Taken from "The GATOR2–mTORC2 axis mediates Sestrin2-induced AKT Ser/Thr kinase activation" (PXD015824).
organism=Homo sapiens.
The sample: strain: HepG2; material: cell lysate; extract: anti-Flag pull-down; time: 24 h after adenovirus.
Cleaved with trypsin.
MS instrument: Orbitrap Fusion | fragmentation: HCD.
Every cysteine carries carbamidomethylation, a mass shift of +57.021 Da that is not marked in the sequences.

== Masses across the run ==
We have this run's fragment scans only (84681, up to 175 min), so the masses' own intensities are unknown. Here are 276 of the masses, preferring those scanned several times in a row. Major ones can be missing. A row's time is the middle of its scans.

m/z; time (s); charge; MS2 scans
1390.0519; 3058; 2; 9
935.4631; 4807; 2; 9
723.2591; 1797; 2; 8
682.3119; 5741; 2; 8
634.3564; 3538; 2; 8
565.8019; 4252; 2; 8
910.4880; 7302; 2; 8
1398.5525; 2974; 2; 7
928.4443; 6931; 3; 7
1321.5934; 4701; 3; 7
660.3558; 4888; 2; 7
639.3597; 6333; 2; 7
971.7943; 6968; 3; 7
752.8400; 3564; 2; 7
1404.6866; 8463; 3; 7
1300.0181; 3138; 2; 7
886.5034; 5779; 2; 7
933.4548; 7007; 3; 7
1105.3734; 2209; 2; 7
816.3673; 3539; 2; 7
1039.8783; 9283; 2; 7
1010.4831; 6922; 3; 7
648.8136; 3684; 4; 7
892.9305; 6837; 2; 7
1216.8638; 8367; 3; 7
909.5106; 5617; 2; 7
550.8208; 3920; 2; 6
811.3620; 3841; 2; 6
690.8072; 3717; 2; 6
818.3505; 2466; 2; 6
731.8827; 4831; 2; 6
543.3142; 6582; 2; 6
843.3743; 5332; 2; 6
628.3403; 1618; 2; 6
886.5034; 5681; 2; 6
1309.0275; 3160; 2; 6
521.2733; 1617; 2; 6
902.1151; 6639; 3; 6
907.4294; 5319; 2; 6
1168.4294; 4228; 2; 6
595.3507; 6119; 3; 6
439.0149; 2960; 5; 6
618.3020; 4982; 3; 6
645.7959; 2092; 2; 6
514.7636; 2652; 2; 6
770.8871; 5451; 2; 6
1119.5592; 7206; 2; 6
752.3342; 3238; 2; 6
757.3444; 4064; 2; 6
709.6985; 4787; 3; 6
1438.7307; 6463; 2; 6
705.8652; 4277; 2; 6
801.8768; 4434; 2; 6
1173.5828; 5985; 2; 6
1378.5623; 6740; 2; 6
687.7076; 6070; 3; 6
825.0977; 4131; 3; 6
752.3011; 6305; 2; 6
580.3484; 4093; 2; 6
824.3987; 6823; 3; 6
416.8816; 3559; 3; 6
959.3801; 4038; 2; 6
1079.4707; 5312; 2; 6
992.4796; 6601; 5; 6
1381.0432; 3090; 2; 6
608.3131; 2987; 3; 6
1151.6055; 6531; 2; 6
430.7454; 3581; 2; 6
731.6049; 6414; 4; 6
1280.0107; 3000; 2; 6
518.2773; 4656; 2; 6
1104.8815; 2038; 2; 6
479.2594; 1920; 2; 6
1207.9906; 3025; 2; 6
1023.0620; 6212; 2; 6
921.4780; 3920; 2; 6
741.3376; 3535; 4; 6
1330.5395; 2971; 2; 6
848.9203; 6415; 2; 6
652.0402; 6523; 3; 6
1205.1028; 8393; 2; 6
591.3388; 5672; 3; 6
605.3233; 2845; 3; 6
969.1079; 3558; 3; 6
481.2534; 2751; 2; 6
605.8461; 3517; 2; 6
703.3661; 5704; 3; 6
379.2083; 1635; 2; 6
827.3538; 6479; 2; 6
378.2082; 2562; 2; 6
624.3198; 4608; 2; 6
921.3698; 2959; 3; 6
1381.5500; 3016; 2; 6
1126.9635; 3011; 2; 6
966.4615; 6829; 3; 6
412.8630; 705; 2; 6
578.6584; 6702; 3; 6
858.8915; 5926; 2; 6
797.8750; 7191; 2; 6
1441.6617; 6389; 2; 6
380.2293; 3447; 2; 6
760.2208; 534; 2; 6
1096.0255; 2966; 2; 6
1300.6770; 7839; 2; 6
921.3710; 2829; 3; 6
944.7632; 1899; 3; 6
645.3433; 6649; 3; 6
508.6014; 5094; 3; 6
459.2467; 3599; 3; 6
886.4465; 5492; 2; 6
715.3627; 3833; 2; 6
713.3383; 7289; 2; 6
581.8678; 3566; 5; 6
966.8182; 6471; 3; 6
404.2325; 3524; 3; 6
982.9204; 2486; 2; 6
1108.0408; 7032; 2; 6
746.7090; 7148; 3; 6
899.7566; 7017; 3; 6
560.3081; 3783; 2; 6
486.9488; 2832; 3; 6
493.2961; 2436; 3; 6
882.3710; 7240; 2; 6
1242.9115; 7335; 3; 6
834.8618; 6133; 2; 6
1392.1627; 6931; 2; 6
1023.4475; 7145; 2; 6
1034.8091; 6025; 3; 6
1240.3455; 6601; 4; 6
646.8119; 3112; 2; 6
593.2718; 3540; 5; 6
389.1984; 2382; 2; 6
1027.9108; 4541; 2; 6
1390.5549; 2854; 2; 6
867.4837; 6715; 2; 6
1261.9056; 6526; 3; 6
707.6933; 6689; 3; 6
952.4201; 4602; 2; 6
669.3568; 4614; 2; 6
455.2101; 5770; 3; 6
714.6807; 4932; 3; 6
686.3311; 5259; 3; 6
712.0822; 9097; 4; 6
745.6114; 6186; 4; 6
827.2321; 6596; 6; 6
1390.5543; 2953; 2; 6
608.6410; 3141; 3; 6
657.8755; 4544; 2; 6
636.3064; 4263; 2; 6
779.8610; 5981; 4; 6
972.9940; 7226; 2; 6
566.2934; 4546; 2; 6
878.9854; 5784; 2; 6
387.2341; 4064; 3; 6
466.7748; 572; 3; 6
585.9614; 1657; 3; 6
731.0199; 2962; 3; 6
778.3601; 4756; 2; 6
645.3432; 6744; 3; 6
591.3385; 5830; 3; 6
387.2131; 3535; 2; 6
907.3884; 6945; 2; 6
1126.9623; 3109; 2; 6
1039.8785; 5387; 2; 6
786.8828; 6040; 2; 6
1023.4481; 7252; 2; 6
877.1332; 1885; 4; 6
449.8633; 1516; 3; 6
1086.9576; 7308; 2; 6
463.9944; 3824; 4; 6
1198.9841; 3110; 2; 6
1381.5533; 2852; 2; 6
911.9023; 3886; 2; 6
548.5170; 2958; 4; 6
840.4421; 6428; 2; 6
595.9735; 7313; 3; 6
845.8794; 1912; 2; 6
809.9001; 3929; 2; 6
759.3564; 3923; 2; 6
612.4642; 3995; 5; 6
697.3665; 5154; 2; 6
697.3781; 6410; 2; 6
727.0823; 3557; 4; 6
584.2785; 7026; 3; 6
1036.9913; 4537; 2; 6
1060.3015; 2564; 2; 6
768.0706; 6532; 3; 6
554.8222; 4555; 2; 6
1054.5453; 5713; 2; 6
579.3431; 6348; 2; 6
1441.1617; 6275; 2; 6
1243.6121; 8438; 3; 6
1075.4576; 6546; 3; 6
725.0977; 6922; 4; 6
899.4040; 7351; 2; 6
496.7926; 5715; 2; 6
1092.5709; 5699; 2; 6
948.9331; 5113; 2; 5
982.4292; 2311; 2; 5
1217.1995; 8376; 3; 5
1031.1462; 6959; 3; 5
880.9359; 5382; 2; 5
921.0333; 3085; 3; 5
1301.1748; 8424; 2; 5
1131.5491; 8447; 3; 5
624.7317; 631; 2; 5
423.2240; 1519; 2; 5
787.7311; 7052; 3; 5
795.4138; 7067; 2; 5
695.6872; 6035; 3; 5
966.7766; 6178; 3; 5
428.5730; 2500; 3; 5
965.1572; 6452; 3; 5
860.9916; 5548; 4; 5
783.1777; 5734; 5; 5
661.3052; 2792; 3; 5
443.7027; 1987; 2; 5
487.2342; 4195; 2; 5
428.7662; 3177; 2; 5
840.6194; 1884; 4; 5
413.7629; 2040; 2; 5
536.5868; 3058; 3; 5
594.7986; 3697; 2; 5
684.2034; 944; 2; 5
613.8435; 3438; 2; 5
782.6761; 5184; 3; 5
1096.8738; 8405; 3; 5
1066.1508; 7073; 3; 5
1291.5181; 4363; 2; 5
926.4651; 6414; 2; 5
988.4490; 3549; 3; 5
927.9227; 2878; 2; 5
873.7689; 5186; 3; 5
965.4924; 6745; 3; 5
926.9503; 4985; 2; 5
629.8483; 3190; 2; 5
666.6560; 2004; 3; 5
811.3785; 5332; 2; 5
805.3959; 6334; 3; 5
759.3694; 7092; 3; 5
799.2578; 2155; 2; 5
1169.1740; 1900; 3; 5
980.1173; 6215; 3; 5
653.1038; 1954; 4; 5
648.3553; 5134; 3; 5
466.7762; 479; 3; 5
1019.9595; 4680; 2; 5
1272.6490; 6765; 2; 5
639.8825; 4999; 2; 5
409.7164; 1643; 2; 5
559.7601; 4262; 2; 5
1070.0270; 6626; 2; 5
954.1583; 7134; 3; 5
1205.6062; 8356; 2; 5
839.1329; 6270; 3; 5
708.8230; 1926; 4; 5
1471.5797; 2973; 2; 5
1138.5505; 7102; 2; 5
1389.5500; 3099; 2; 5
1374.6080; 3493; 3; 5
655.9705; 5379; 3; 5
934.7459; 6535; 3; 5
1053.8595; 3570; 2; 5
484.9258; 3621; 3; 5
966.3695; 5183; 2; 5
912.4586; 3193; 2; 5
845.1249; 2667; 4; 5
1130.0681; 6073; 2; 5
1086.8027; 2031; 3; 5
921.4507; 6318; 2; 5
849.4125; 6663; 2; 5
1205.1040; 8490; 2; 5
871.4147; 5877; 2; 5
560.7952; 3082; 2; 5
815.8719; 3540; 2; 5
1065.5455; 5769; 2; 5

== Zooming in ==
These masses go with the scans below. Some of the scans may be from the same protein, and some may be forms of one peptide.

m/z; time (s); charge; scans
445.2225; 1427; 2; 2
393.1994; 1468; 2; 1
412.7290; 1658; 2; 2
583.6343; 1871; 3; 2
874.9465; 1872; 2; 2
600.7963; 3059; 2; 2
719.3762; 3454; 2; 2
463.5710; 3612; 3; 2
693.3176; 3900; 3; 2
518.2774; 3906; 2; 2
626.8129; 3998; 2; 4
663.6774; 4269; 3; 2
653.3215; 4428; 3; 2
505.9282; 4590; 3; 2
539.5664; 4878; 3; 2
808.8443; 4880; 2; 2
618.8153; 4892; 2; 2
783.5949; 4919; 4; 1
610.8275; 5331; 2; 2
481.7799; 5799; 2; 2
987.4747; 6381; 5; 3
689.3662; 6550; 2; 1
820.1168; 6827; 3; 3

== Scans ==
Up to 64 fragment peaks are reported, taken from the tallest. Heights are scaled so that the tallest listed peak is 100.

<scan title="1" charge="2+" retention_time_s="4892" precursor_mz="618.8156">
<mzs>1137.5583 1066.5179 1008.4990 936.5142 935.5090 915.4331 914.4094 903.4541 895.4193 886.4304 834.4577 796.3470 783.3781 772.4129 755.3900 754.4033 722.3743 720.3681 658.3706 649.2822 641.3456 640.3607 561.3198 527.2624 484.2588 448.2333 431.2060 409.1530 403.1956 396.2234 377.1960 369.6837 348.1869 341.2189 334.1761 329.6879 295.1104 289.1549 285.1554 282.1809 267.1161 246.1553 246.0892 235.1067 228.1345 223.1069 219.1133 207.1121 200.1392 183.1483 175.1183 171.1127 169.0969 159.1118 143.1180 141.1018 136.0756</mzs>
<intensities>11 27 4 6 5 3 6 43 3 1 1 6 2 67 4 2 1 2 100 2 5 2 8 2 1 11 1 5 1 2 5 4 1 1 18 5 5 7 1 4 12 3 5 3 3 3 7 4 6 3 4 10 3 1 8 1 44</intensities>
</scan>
Sequence: VAYMNPIAMAR
Estimated confidence: near certain, 99%
Alternative assignments: n/a
Protein: Protein FAM133B (FAM133B, Q5BKY9) (or a close relative)
Peaks accounted for: 175.1183 = y1; 246.1553 = y2; 377.1960 = y3; 448.2333 = y4; 561.3198 = y5; 658.3706 = y6; 329.6879 = y6^2; 772.4129 = y7; 903.4541 = y8; 1066.5179 = y9; 1137.5583 = y10; 171.1127 = b2; 334.1761 = b3; 431.2060 = y4-NH3; 641.3456 = y6-NH3; 755.3900 = y7-NH3; 886.4304 = y8-NH3; 143.1180 = a2; 207.1121 = int AY-CO; 235.1067 = int AY; 246.0892 = int MN; 267.1161 = int YM-CO; 282.1809 = int PIA; 295.1104 = int YM; 396.2234 = int NPIA; 409.1530 = int YMN; 484.2588 = int PIAMA; 136.0756 = imm Y

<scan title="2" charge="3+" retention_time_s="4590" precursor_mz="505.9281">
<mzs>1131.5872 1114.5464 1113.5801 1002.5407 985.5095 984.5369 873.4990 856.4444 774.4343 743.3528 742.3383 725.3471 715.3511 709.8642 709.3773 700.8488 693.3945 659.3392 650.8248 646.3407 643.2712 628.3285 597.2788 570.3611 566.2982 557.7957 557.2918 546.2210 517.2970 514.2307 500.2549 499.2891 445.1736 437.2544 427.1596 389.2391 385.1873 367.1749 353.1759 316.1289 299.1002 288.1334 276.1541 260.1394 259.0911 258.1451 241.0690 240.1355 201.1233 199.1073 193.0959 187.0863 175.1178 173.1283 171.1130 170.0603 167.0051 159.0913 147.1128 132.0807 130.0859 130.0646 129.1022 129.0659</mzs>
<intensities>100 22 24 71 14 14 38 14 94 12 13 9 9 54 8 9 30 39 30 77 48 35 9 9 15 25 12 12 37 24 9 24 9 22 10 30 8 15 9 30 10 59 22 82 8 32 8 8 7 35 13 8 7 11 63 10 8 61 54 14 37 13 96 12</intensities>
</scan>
Sequence: PTWEEVKEQLEK
Estimated confidence: near certain, 99%
Alternative assignments: n/a
Protein: Protein FAM133B (FAM133B, Q5BKY9)
Peaks accounted for: 147.1128 = y1; 276.1541 = y2; 389.2391 = y3; 517.2970 = y4; 646.3407 = y5; 774.4343 = y6; 873.4990 = y7; 437.2544 = y7^2; 1002.5407 = y8; 1131.5872 = y9; 566.2982 = y9^2; 659.3392 = y10^2; 709.8642 = y11^2; 199.1073 = b2; 385.1873 = b3; 514.2307 = b4; 643.2712 = b5; 742.3383 = b6; 129.1022 = y1-H2O; 130.0859 = y1-NH3; 258.1451 = y2-H2O; 499.2891 = y4-H2O; 628.3285 = y5-H2O; 984.5369 = y8-H2O; 985.5095 = y8-NH3; 1113.5801 = y9-H2O; 557.2918 = y9-H2O^2; 650.8248 = y10-NH3^2; 700.8488 = y11-H2O^2; 367.1749 = b3-H2O; 171.1130 = a2; 500.2549 = p-NH3^3; 259.0911 = int EE; 260.1394 = int TW-CO; 288.1334 = int TW; 316.1289 = int WE; 427.1596 = int WEE-H2O; 445.1736 = int WEE; 546.2210 = int TWEE; 159.0913 = imm W

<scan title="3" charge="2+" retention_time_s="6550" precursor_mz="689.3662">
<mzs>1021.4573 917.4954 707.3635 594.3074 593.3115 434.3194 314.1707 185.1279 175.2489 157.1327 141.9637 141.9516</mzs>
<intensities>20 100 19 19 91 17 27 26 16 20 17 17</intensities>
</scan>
Sequence: IAEFPLNPMFAK
Estimated confidence: very likely, 90%
Alternative assignments: n/a
Protein: Probable ATP-dependent RNA helicase DHX35 (DHX35, Q9H5Z1)
Peaks accounted for: 593.3115 = y5; 707.3635 = y6; 917.4954 = y8; 185.1279 = b2; 314.1707 = b3; 157.1327 = a2

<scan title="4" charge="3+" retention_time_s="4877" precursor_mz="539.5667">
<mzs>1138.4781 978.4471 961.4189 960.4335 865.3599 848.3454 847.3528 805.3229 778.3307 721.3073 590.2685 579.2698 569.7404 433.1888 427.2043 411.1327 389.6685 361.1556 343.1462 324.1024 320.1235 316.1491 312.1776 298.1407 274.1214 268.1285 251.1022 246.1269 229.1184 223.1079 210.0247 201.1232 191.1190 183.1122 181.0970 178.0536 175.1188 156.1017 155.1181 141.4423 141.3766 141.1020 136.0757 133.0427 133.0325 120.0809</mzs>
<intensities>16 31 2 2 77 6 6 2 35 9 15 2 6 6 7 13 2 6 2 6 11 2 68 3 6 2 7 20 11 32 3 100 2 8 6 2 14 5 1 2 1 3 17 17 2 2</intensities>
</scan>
Sequence: DLSYCLSGMYDHR
Estimated confidence: near certain, 99%
Alternative assignments: n/a
Protein: Heterogeneous nuclear ribonucleoprotein F (HNRNPF, P52597)
Peaks accounted for: 175.1188 = y1; 312.1776 = y2; 427.2043 = y3; 590.2685 = y4; 721.3073 = y5; 361.1556 = y5^2; 778.3307 = y6; 389.6685 = y6^2; 865.3599 = y7; 433.1888 = y7^2; 978.4471 = y8; 1138.4781 = y9; 569.7404 = y9^2; 229.1184 = b2; 316.1491 = b3; 847.3528 = y7-H2O; 960.4335 = y8-H2O; 961.4189 = y8-NH3; 298.1407 = b3-H2O; 201.1232 = a2; 223.1079 = int SY-CO; 246.1269 = int CL-CO; 251.1022 = int SY; 274.1214 = int CL; 324.1024 = int YC; 411.1327 = int SYC; 133.0427 = imm C(cam); 136.0757 = imm Y

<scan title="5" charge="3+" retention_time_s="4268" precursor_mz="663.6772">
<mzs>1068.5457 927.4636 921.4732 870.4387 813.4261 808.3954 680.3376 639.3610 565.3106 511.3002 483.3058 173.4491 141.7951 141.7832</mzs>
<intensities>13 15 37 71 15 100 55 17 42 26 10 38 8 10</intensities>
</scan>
Sequence: SRGPIQSSGPTIQDYLNR
Estimated confidence: very likely, 90%
Alternative assignments: n/a
Protein: Protein FAM133B (FAM133B, Q5BKY9)
Peaks accounted for: 565.3106 = y4; 680.3376 = y5; 808.3954 = y6; 921.4732 = y7; 511.3002 = b5; 639.3610 = b6; 813.4261 = b8; 870.4387 = b9; 1068.5457 = b11; 483.3058 = a5

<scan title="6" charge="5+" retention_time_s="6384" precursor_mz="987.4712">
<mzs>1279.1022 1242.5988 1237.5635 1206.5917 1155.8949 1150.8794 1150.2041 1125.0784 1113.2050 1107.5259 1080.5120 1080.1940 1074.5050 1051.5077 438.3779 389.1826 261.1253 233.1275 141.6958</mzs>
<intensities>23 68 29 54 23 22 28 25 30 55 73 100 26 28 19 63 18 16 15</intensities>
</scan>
Sequence: none found

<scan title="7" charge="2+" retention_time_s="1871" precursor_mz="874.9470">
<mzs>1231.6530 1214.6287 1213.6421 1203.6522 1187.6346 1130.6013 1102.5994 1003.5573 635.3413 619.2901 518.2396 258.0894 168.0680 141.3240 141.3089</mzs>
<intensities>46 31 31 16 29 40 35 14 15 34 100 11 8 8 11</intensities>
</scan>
Sequence: RELHGQNPVVTPCNK
Estimated confidence: toss-up, 60%
Alternative assignments: n/a
Protein: Cleavage and polyadenylation specificity factor subunit 6 (CPSF6, Q16630), if the peptide is right
Peaks accounted for: 518.2396 = y4; 619.2901 = y5; 1130.6013 = b10; 1231.6530 = b11; 1213.6421 = b11-H2O; 1214.6287 = b11-NH3; 1203.6522 = a11; 258.0894 = int PC

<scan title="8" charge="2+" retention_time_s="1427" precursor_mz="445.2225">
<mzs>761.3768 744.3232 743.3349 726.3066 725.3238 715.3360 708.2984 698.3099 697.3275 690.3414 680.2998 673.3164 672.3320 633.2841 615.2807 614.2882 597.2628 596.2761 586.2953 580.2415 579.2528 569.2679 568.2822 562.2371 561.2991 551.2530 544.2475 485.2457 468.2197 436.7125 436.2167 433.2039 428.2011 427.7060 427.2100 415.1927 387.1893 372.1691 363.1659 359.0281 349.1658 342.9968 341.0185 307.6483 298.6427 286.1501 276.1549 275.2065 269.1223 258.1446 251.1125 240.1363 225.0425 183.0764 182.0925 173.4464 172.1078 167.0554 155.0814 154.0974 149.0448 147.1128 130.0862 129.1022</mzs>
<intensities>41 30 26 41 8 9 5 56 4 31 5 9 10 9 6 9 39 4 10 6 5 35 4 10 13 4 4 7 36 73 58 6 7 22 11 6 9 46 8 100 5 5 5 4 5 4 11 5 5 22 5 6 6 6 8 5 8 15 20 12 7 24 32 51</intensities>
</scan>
Sequence: QAEREEK
Estimated confidence: near certain, 99%
Alternative assignments: n/a
Protein: Small nuclear ribonucleoprotein-associated proteins B and B' (SNRPB, P14678)
Peaks accounted for: 147.1128 = y1; 276.1549 = y2; 561.2991 = y4; 690.3414 = y5; 761.3768 = y6; 485.2457 = b4; 614.2882 = b5; 307.6483 = b5^2; 743.3349 = b6; 372.1691 = b6^2; 129.1022 = y1-H2O; 130.0862 = y1-NH3; 258.1446 = y2-H2O; 387.1893 = y3-H2O; 672.3320 = y5-H2O; 673.3164 = y5-NH3; 182.0925 = b2-H2O; 183.0764 = b2-NH3; 468.2197 = b4-NH3; 596.2761 = b5-H2O; 597.2628 = b5-NH3; 298.6427 = b5-H2O^2; 725.3238 = b6-H2O; 726.3066 = b6-NH3; 363.1659 = b6-H2O^2; 172.1078 = a2; 586.2953 = a5; 715.3360 = a6; 436.2167 = p-H2O^2; 436.7125 = p-NH3^2; 286.1501 = int ER; 415.1927 = int ERE

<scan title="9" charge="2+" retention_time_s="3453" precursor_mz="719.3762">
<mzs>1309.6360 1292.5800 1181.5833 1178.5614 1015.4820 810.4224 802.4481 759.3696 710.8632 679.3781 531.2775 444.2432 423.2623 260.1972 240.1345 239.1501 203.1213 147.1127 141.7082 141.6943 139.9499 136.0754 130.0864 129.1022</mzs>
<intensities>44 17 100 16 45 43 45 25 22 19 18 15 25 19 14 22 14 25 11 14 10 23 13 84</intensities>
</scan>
Sequence: KQEELMQQYLK
Estimated confidence: near certain, 99%
Alternative assignments: n/a
Protein: Corepressor interacting with RBPJ 1 (CIR1, Q86X95)
Peaks accounted for: 147.1127 = y1; 260.1972 = y2; 423.2623 = y3; 679.3781 = y5; 810.4224 = y6; 1181.5833 = y9; 1309.6360 = y10; 759.3696 = b6; 1015.4820 = b8; 1178.5614 = b9; 129.1022 = y1-H2O; 130.0864 = y1-NH3; 239.1501 = b2-H2O; 240.1345 = b2-NH3; 710.8632 = p-NH3^2; 136.0754 = imm Y

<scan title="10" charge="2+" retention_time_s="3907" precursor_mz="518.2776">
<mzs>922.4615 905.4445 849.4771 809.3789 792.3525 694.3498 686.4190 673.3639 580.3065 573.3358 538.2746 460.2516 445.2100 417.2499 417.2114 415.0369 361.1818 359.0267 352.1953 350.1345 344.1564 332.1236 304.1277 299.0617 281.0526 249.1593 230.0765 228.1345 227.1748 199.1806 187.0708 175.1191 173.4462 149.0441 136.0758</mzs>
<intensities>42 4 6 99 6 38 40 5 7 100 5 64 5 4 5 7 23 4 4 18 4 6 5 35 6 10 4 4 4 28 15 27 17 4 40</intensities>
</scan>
Sequence: EGYIIVADR
Estimated confidence: near certain, 99%
Alternative assignments: n/a
Protein: E3 ubiquitin-protein ligase TRIM71 (TRIM71, Q2Q1W2)
Peaks accounted for: 175.1191 = y1; 361.1818 = y3; 460.2516 = y4; 573.3358 = y5; 686.4190 = y6; 849.4771 = y7; 187.0708 = b2; 350.1345 = b3; 344.1564 = y3-NH3; 332.1236 = b3-H2O; 445.2100 = b4-H2O; 199.1806 = int II-CO; 227.1748 = int II; 136.0758 = imm Y

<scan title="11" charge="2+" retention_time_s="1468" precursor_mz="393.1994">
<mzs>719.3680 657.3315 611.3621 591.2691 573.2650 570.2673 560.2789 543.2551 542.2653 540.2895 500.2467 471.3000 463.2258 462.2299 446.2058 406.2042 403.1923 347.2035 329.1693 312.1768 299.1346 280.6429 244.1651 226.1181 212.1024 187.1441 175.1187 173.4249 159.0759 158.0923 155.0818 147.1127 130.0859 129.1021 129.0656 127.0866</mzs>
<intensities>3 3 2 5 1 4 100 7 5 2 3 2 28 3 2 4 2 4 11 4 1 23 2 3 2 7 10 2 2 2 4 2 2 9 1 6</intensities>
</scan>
Sequence: AGPPGGSSR
Estimated confidence: near certain, 99%
Alternative assignments: n/a
Protein: Cleavage and polyadenylation specificity factor subunit 6 (CPSF6, Q16630)
Peaks accounted for: 175.1187 = y1; 406.2042 = y4; 463.2258 = y5; 560.2789 = y6; 280.6429 = y6^2; 657.3315 = y7; 329.1693 = y7^2; 129.0656 = b2; 226.1181 = b3; 158.0923 = y1-NH3; 542.2653 = y6-H2O; 543.2551 = y6-NH3; 127.0866 = int GP-CO; 155.0818 = int GP; 212.1024 = int PGG; 299.1346 = int PGGS

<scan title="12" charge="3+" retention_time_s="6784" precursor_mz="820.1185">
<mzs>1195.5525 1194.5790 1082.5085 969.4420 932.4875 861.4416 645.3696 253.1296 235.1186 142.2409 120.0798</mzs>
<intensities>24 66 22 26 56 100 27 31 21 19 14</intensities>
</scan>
Sequence: GLVGTVTKPVAGALDFASETAQAVR
Estimated confidence: toss-up, 60%
Alternative assignments: n/a
Protein: Intermembrane lipid transfer protein VPS13D (VPS13D, Q5THJ4), if the peptide is right
Peaks accounted for: 645.3696 = y6; 861.4416 = y8; 932.4875 = y9; 1194.5790 = y11; 120.0798 = imm F

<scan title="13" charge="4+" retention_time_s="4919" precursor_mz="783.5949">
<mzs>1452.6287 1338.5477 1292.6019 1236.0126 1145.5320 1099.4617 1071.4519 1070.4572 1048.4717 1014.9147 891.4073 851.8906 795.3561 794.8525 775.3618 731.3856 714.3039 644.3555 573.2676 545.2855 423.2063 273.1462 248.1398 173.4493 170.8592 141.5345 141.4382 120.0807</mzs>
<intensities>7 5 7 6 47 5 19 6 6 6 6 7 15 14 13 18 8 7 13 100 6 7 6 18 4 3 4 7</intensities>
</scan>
Sequence: LGFCQHHDDEVLHLYCDTCSVPICR
Estimated confidence: very likely, 90%
Alternative assignments: n/a
Protein: E3 ubiquitin-protein ligase TRIM71 (TRIM71, Q2Q1W2)
Peaks accounted for: 545.2855 = y4; 273.1462 = y4^2; 644.3555 = y5; 731.3856 = y6; 891.4073 = y7; 1338.5477 = b11; 794.8525 = b13^2; 1070.4572 = b17^2; 1236.0126 = b20-NH3^2; 120.0807 = imm F; 795.3561 = b13^2 M+1

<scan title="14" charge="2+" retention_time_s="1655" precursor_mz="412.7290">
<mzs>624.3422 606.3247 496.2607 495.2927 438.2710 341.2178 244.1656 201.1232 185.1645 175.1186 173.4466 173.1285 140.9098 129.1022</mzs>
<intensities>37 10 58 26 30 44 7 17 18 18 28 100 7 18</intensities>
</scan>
Sequence: TVEGPPPK
Estimated confidence: near certain, 99%
Alternative assignments: n/a
Protein: Small nuclear ribonucleoprotein-associated proteins B and B' (SNRPB, P14678) (or a close relative)
Peaks accounted for: 244.1656 = y2; 341.2178 = y3; 438.2710 = y4; 495.2927 = y5; 201.1232 = b2; 129.1022 = y1-H2O; 606.3247 = y6-H2O; 173.1285 = a2

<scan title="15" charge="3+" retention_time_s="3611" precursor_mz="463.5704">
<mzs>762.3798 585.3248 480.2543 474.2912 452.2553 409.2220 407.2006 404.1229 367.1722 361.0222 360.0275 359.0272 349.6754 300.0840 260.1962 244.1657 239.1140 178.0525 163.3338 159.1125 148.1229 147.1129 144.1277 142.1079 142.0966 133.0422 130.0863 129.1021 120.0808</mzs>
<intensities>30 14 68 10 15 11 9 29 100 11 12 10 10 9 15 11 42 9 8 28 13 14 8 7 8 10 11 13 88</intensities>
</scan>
Sequence: THQLFCQDVLK
Estimated confidence: near certain, 99%
Alternative assignments: n/a
Protein: UDP-glucose:glycoprotein glucosyltransferase 2 (UGGT2, Q9NYU1)
Peaks accounted for: 147.1129 = y1; 260.1962 = y2; 474.2912 = y4; 762.3798 = y6; 239.1140 = b2; 367.1722 = b3; 480.2543 = b4; 129.1021 = y1-H2O; 130.0863 = y1-NH3; 585.3248 = y5-NH3; 404.1229 = int CQD; 120.0808 = imm F; 133.0422 = imm C(cam)

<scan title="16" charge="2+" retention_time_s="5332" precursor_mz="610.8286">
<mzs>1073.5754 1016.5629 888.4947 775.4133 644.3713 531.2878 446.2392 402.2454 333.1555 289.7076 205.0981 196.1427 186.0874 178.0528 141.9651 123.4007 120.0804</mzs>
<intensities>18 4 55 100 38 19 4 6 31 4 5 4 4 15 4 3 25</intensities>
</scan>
Sequence: FGQIMIENLR
Estimated confidence: near certain, 99%
Alternative assignments: n/a
Protein: Leucine carboxyl methyltransferase 1 (LCMT1, Q9UIC8)
Peaks accounted for: 402.2454 = y3; 531.2878 = y4; 644.3713 = y5; 775.4133 = y6; 888.4947 = y7; 1016.5629 = y8; 1073.5754 = y9; 205.0981 = b2; 333.1555 = b3; 446.2392 = b4; 186.0874 = int GQ; 120.0804 = imm F

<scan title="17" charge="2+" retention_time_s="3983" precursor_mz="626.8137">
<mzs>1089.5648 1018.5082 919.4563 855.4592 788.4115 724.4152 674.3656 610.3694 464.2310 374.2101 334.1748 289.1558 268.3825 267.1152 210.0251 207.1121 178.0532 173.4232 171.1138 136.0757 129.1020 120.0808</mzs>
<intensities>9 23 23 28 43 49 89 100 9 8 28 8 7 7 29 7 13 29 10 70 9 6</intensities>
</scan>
Relative to scan 1, the neutral mass is about 16.00 Da heavier. The peaks in common include that scan's b2 and b3. Shifted by that mass: that scan's y4 to 464.2310, y6 to 674.3656, y7 to 788.4115, y8 to 919.4563.
Sequence: VAYMNPIAM[+15.9949]AR
Estimated confidence: near certain, 99%
Alternative assignments: n/a
Protein: Protein FAM133B (FAM133B, Q5BKY9) (or a close relative)
Peaks accounted for: 464.2310 = y4; 289.1558 = y5^2; 674.3656 = y6; 788.4115 = y7; 919.4563 = y8; 171.1138 = b2; 334.1748 = b3; 610.3694 = y6-CH4SO; 724.4152 = y7-CH4SO; 855.4592 = y8-CH4SO; 136.0757 = imm Y

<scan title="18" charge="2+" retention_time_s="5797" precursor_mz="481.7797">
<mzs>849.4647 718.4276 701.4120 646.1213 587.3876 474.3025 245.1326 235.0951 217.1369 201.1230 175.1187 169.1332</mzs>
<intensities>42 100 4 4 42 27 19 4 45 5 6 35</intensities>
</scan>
Sequence: IMMLSVLR
Estimated confidence: near certain, 99%
Alternative assignments: n/a
Protein: UDP-glucose:glycoprotein glucosyltransferase 2 (UGGT2, Q9NYU1)
Peaks accounted for: 175.1187 = y1; 474.3025 = y4; 587.3876 = y5; 718.4276 = y6; 849.4647 = y7; 245.1326 = b2; 217.1369 = a2; 201.1230 = int LS

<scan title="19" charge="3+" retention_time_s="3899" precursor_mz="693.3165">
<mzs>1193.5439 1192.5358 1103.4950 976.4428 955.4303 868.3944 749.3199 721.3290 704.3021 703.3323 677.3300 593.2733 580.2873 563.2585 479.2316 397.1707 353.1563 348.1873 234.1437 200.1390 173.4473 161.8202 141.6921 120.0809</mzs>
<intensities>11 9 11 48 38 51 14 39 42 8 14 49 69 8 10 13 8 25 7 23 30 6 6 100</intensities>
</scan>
Sequence: NLTHNPPSDFSFQNMNSK
Estimated confidence: near certain, 99%
Alternative assignments: n/a
Protein: Serine/threonine-protein kinase 38-like (STK38L, Q9Y2H1)
Peaks accounted for: 234.1437 = y2; 348.1873 = y3; 479.2316 = y4; 593.2733 = y5; 721.3290 = y6; 868.3944 = y7; 955.4303 = y8; 580.2873 = b5; 677.3300 = b6; 976.4428 = b9; 703.3323 = y6-H2O; 704.3021 = y6-NH3; 563.2585 = b5-NH3; 1192.5358 = b11-H2O; 1193.5439 = b11-NH3; 200.1390 = a2; 353.1563 = int THN; 397.1707 = int PPSD; 120.0809 = imm F

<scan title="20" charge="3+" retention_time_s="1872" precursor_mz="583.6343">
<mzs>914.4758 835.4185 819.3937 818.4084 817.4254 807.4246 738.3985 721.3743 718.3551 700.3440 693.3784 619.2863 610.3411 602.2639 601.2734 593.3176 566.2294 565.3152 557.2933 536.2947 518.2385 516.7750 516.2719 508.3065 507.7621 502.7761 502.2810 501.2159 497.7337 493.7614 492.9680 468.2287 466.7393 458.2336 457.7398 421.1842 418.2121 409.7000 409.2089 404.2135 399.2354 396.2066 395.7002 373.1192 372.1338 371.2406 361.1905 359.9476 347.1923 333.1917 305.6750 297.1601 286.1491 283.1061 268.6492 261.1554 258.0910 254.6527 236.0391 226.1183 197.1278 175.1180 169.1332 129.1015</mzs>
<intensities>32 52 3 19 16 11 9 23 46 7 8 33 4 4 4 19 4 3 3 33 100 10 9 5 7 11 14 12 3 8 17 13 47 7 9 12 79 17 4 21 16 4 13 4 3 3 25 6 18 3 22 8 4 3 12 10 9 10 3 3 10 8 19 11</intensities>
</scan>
Sequence: RELHGQNPVVTPCNK
Estimated confidence: near certain, 99%
Alternative assignments: n/a
Protein: Cleavage and polyadenylation specificity factor subunit 6 (CPSF6, Q16630)
Peaks accounted for: 261.1554 = y2; 421.1842 = y3; 518.2385 = y4; 619.2863 = y5; 718.3551 = y6; 817.4254 = y7; 409.2089 = y7^2; 914.4758 = y8; 457.7398 = y8^2; 286.1491 = b2; 399.2354 = b3; 536.2947 = b4; 268.6492 = b4^2; 593.3176 = b5; 297.1601 = b5^2; 721.3743 = b6; 361.1905 = b6^2; 835.4185 = b7; 418.2121 = b7^2; 466.7393 = b8^2; 516.2719 = b9^2; 129.1015 = y1-H2O; 501.2159 = y4-NH3; 601.2734 = y5-H2O; 602.2639 = y5-NH3; 700.3440 = y6-H2O; 409.7000 = b7-NH3^2; 507.7621 = b9-NH3^2; 557.2933 = b10-NH3^2; 371.2406 = a3; 693.3784 = a6; 807.4246 = a7; 169.1332 = int PV-CO; 197.1278 = int PV; 258.0910 = int PC; 372.1338 = int PCN; 516.7750 = b9^2 M+1

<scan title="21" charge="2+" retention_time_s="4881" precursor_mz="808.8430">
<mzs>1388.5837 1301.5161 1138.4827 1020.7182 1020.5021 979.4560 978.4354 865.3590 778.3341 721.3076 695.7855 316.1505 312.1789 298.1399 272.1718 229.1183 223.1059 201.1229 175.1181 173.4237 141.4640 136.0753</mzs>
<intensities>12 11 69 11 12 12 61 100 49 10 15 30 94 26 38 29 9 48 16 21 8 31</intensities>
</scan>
The same neutral mass as scan 4, in a different charge state and at about the same time. Shared peaks include that scan's b3, y1, y2, y5, y6, y7, y8 and y9.
Sequence: DLSYCLSGMYDHR
Estimated confidence: near certain, 99%
Alternative assignments: n/a
Protein: Heterogeneous nuclear ribonucleoprotein F (HNRNPF, P52597)
Peaks accounted for: 175.1181 = y1; 312.1789 = y2; 721.3076 = y5; 778.3341 = y6; 865.3590 = y7; 978.4354 = y8; 1138.4827 = y9; 1301.5161 = y10; 1388.5837 = y11; 229.1183 = b2; 316.1505 = b3; 298.1399 = b3-H2O; 201.1229 = a2; 136.0753 = imm Y

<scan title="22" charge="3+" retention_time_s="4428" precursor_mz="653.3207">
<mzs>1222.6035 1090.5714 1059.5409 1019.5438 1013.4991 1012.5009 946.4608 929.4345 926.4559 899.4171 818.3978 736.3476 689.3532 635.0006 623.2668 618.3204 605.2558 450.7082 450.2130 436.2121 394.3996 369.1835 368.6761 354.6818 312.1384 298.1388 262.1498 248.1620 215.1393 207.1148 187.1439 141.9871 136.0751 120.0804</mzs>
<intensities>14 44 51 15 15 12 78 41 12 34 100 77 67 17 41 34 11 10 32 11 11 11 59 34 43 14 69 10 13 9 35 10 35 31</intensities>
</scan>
Sequence: HGGHSFIYLQEALQDSR
Estimated confidence: near certain, 99%
Alternative assignments: n/a
Protein: E3 ubiquitin-protein ligase TRIM71 (TRIM71, Q2Q1W2)
Peaks accounted for: 262.1498 = y2; 618.3204 = y5; 689.3532 = y6; 818.3978 = y7; 946.4608 = y8; 1059.5409 = y9; 1222.6035 = y10; 623.2668 = b6; 312.1384 = b6^2; 736.3476 = b7; 368.6761 = b7^2; 899.4171 = b8; 450.2130 = b8^2; 1012.5009 = b9; 929.4345 = y8-NH3; 605.2558 = b6-H2O; 120.0804 = imm F; 136.0751 = imm Y; 1013.4991 = b9 M+1

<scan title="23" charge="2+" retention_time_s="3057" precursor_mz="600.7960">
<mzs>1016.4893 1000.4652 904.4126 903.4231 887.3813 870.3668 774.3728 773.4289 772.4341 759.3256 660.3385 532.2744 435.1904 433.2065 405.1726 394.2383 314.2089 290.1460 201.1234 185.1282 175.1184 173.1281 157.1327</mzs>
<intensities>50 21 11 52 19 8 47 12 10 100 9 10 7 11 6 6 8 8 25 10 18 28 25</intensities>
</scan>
Sequence: SLLQPQEDDR
Estimated confidence: near certain, 99%
Alternative assignments: n/a
Protein: E3 ubiquitin-protein ligase TRIM71 (TRIM71, Q2Q1W2)
Peaks accounted for: 175.1184 = y1; 290.1460 = y2; 405.1726 = y3; 759.3256 = y6; 887.3813 = y7; 1000.4652 = y8; 201.1234 = b2; 314.2089 = b3; 870.3668 = y7-NH3; 435.1904 = y7-H2O^2; 173.1281 = a2

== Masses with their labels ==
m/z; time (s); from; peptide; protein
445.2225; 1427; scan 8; QAEREEK; SNRPB
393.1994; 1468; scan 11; AGPPGGSSR; CPSF6
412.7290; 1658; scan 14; TVEGPPPK; SNRPB (or a close relative)
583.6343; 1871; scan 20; RELHGQNPVVTPCNK; CPSF6
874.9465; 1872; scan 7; RELHGQNPVVTPCNK (uncertain); CPSF6, if the peptide is right
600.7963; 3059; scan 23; SLLQPQEDDR; TRIM71
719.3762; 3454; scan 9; KQEELMQQYLK; CIR1
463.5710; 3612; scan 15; THQLFCQDVLK; UGGT2
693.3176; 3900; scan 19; NLTHNPPSDFSFQNMNSK; STK38L
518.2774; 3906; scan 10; EGYIIVADR; TRIM71
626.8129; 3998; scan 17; VAYMNPIAM[+15.9949]AR; FAM133B (or a close relative)
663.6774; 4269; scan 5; SRGPIQSSGPTIQDYLNR; FAM133B
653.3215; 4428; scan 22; HGGHSFIYLQEALQDSR; TRIM71
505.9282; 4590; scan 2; PTWEEVKEQLEK; FAM133B
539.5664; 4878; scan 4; DLSYCLSGMYDHR; HNRNPF
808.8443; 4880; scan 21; DLSYCLSGMYDHR; HNRNPF
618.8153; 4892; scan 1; VAYMNPIAMAR; FAM133B (or a close relative)
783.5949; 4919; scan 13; LGFCQHHDDEVLHLYCDTCSVPICR; TRIM71
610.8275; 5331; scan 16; FGQIMIENLR; LCMT1
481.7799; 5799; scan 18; IMMLSVLR; UGGT2
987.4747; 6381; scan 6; no label; -
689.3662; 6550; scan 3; IAEFPLNPMFAK; DHX35
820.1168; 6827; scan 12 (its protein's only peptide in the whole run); GLVGTVTKPVAGALDFASETAQAVR (uncertain); VPS13D, if the peptide is right (rests on one peptide)

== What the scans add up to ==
- Scans 1, 2, 5 and 17: 3 peptides of Protein FAM133B (FAM133B, Q5BKY9). These scans cover residues 8-36 and 39-50 of its 247 residues. 1 of the peptides could also come from a close relative.
- Scans 8 and 14: 2 peptides of Small nuclear ribonucleoprotein-associated proteins B and B' (SNRPB, P14678). These scans cover residues 58-64 and 81-88 of its 240 residues. 1 of the peptides could also come from a close relative.
- Scans 10, 13, 22 and 23: 4 peptides of E3 ubiquitin-protein ligase TRIM71 (TRIM71, Q2Q1W2). These scans cover residues 275-299, 306-322, 449-458 and 617-625 of its 868 residues.
- Scans 11 and 20: 2 peptides of Cleavage and polyadenylation specificity factor subunit 6 (CPSF6, Q16630). These scans cover residues 147-161 and 186-194 of its 551 residues. Scan 7 may belong here too.
- Scans 15 and 18: 2 peptides of UDP-glucose:glycoprotein glucosyltransferase 2 (UGGT2, Q9NYU1). These scans cover residues 855-865 and 1248-1255 of its 1516 residues.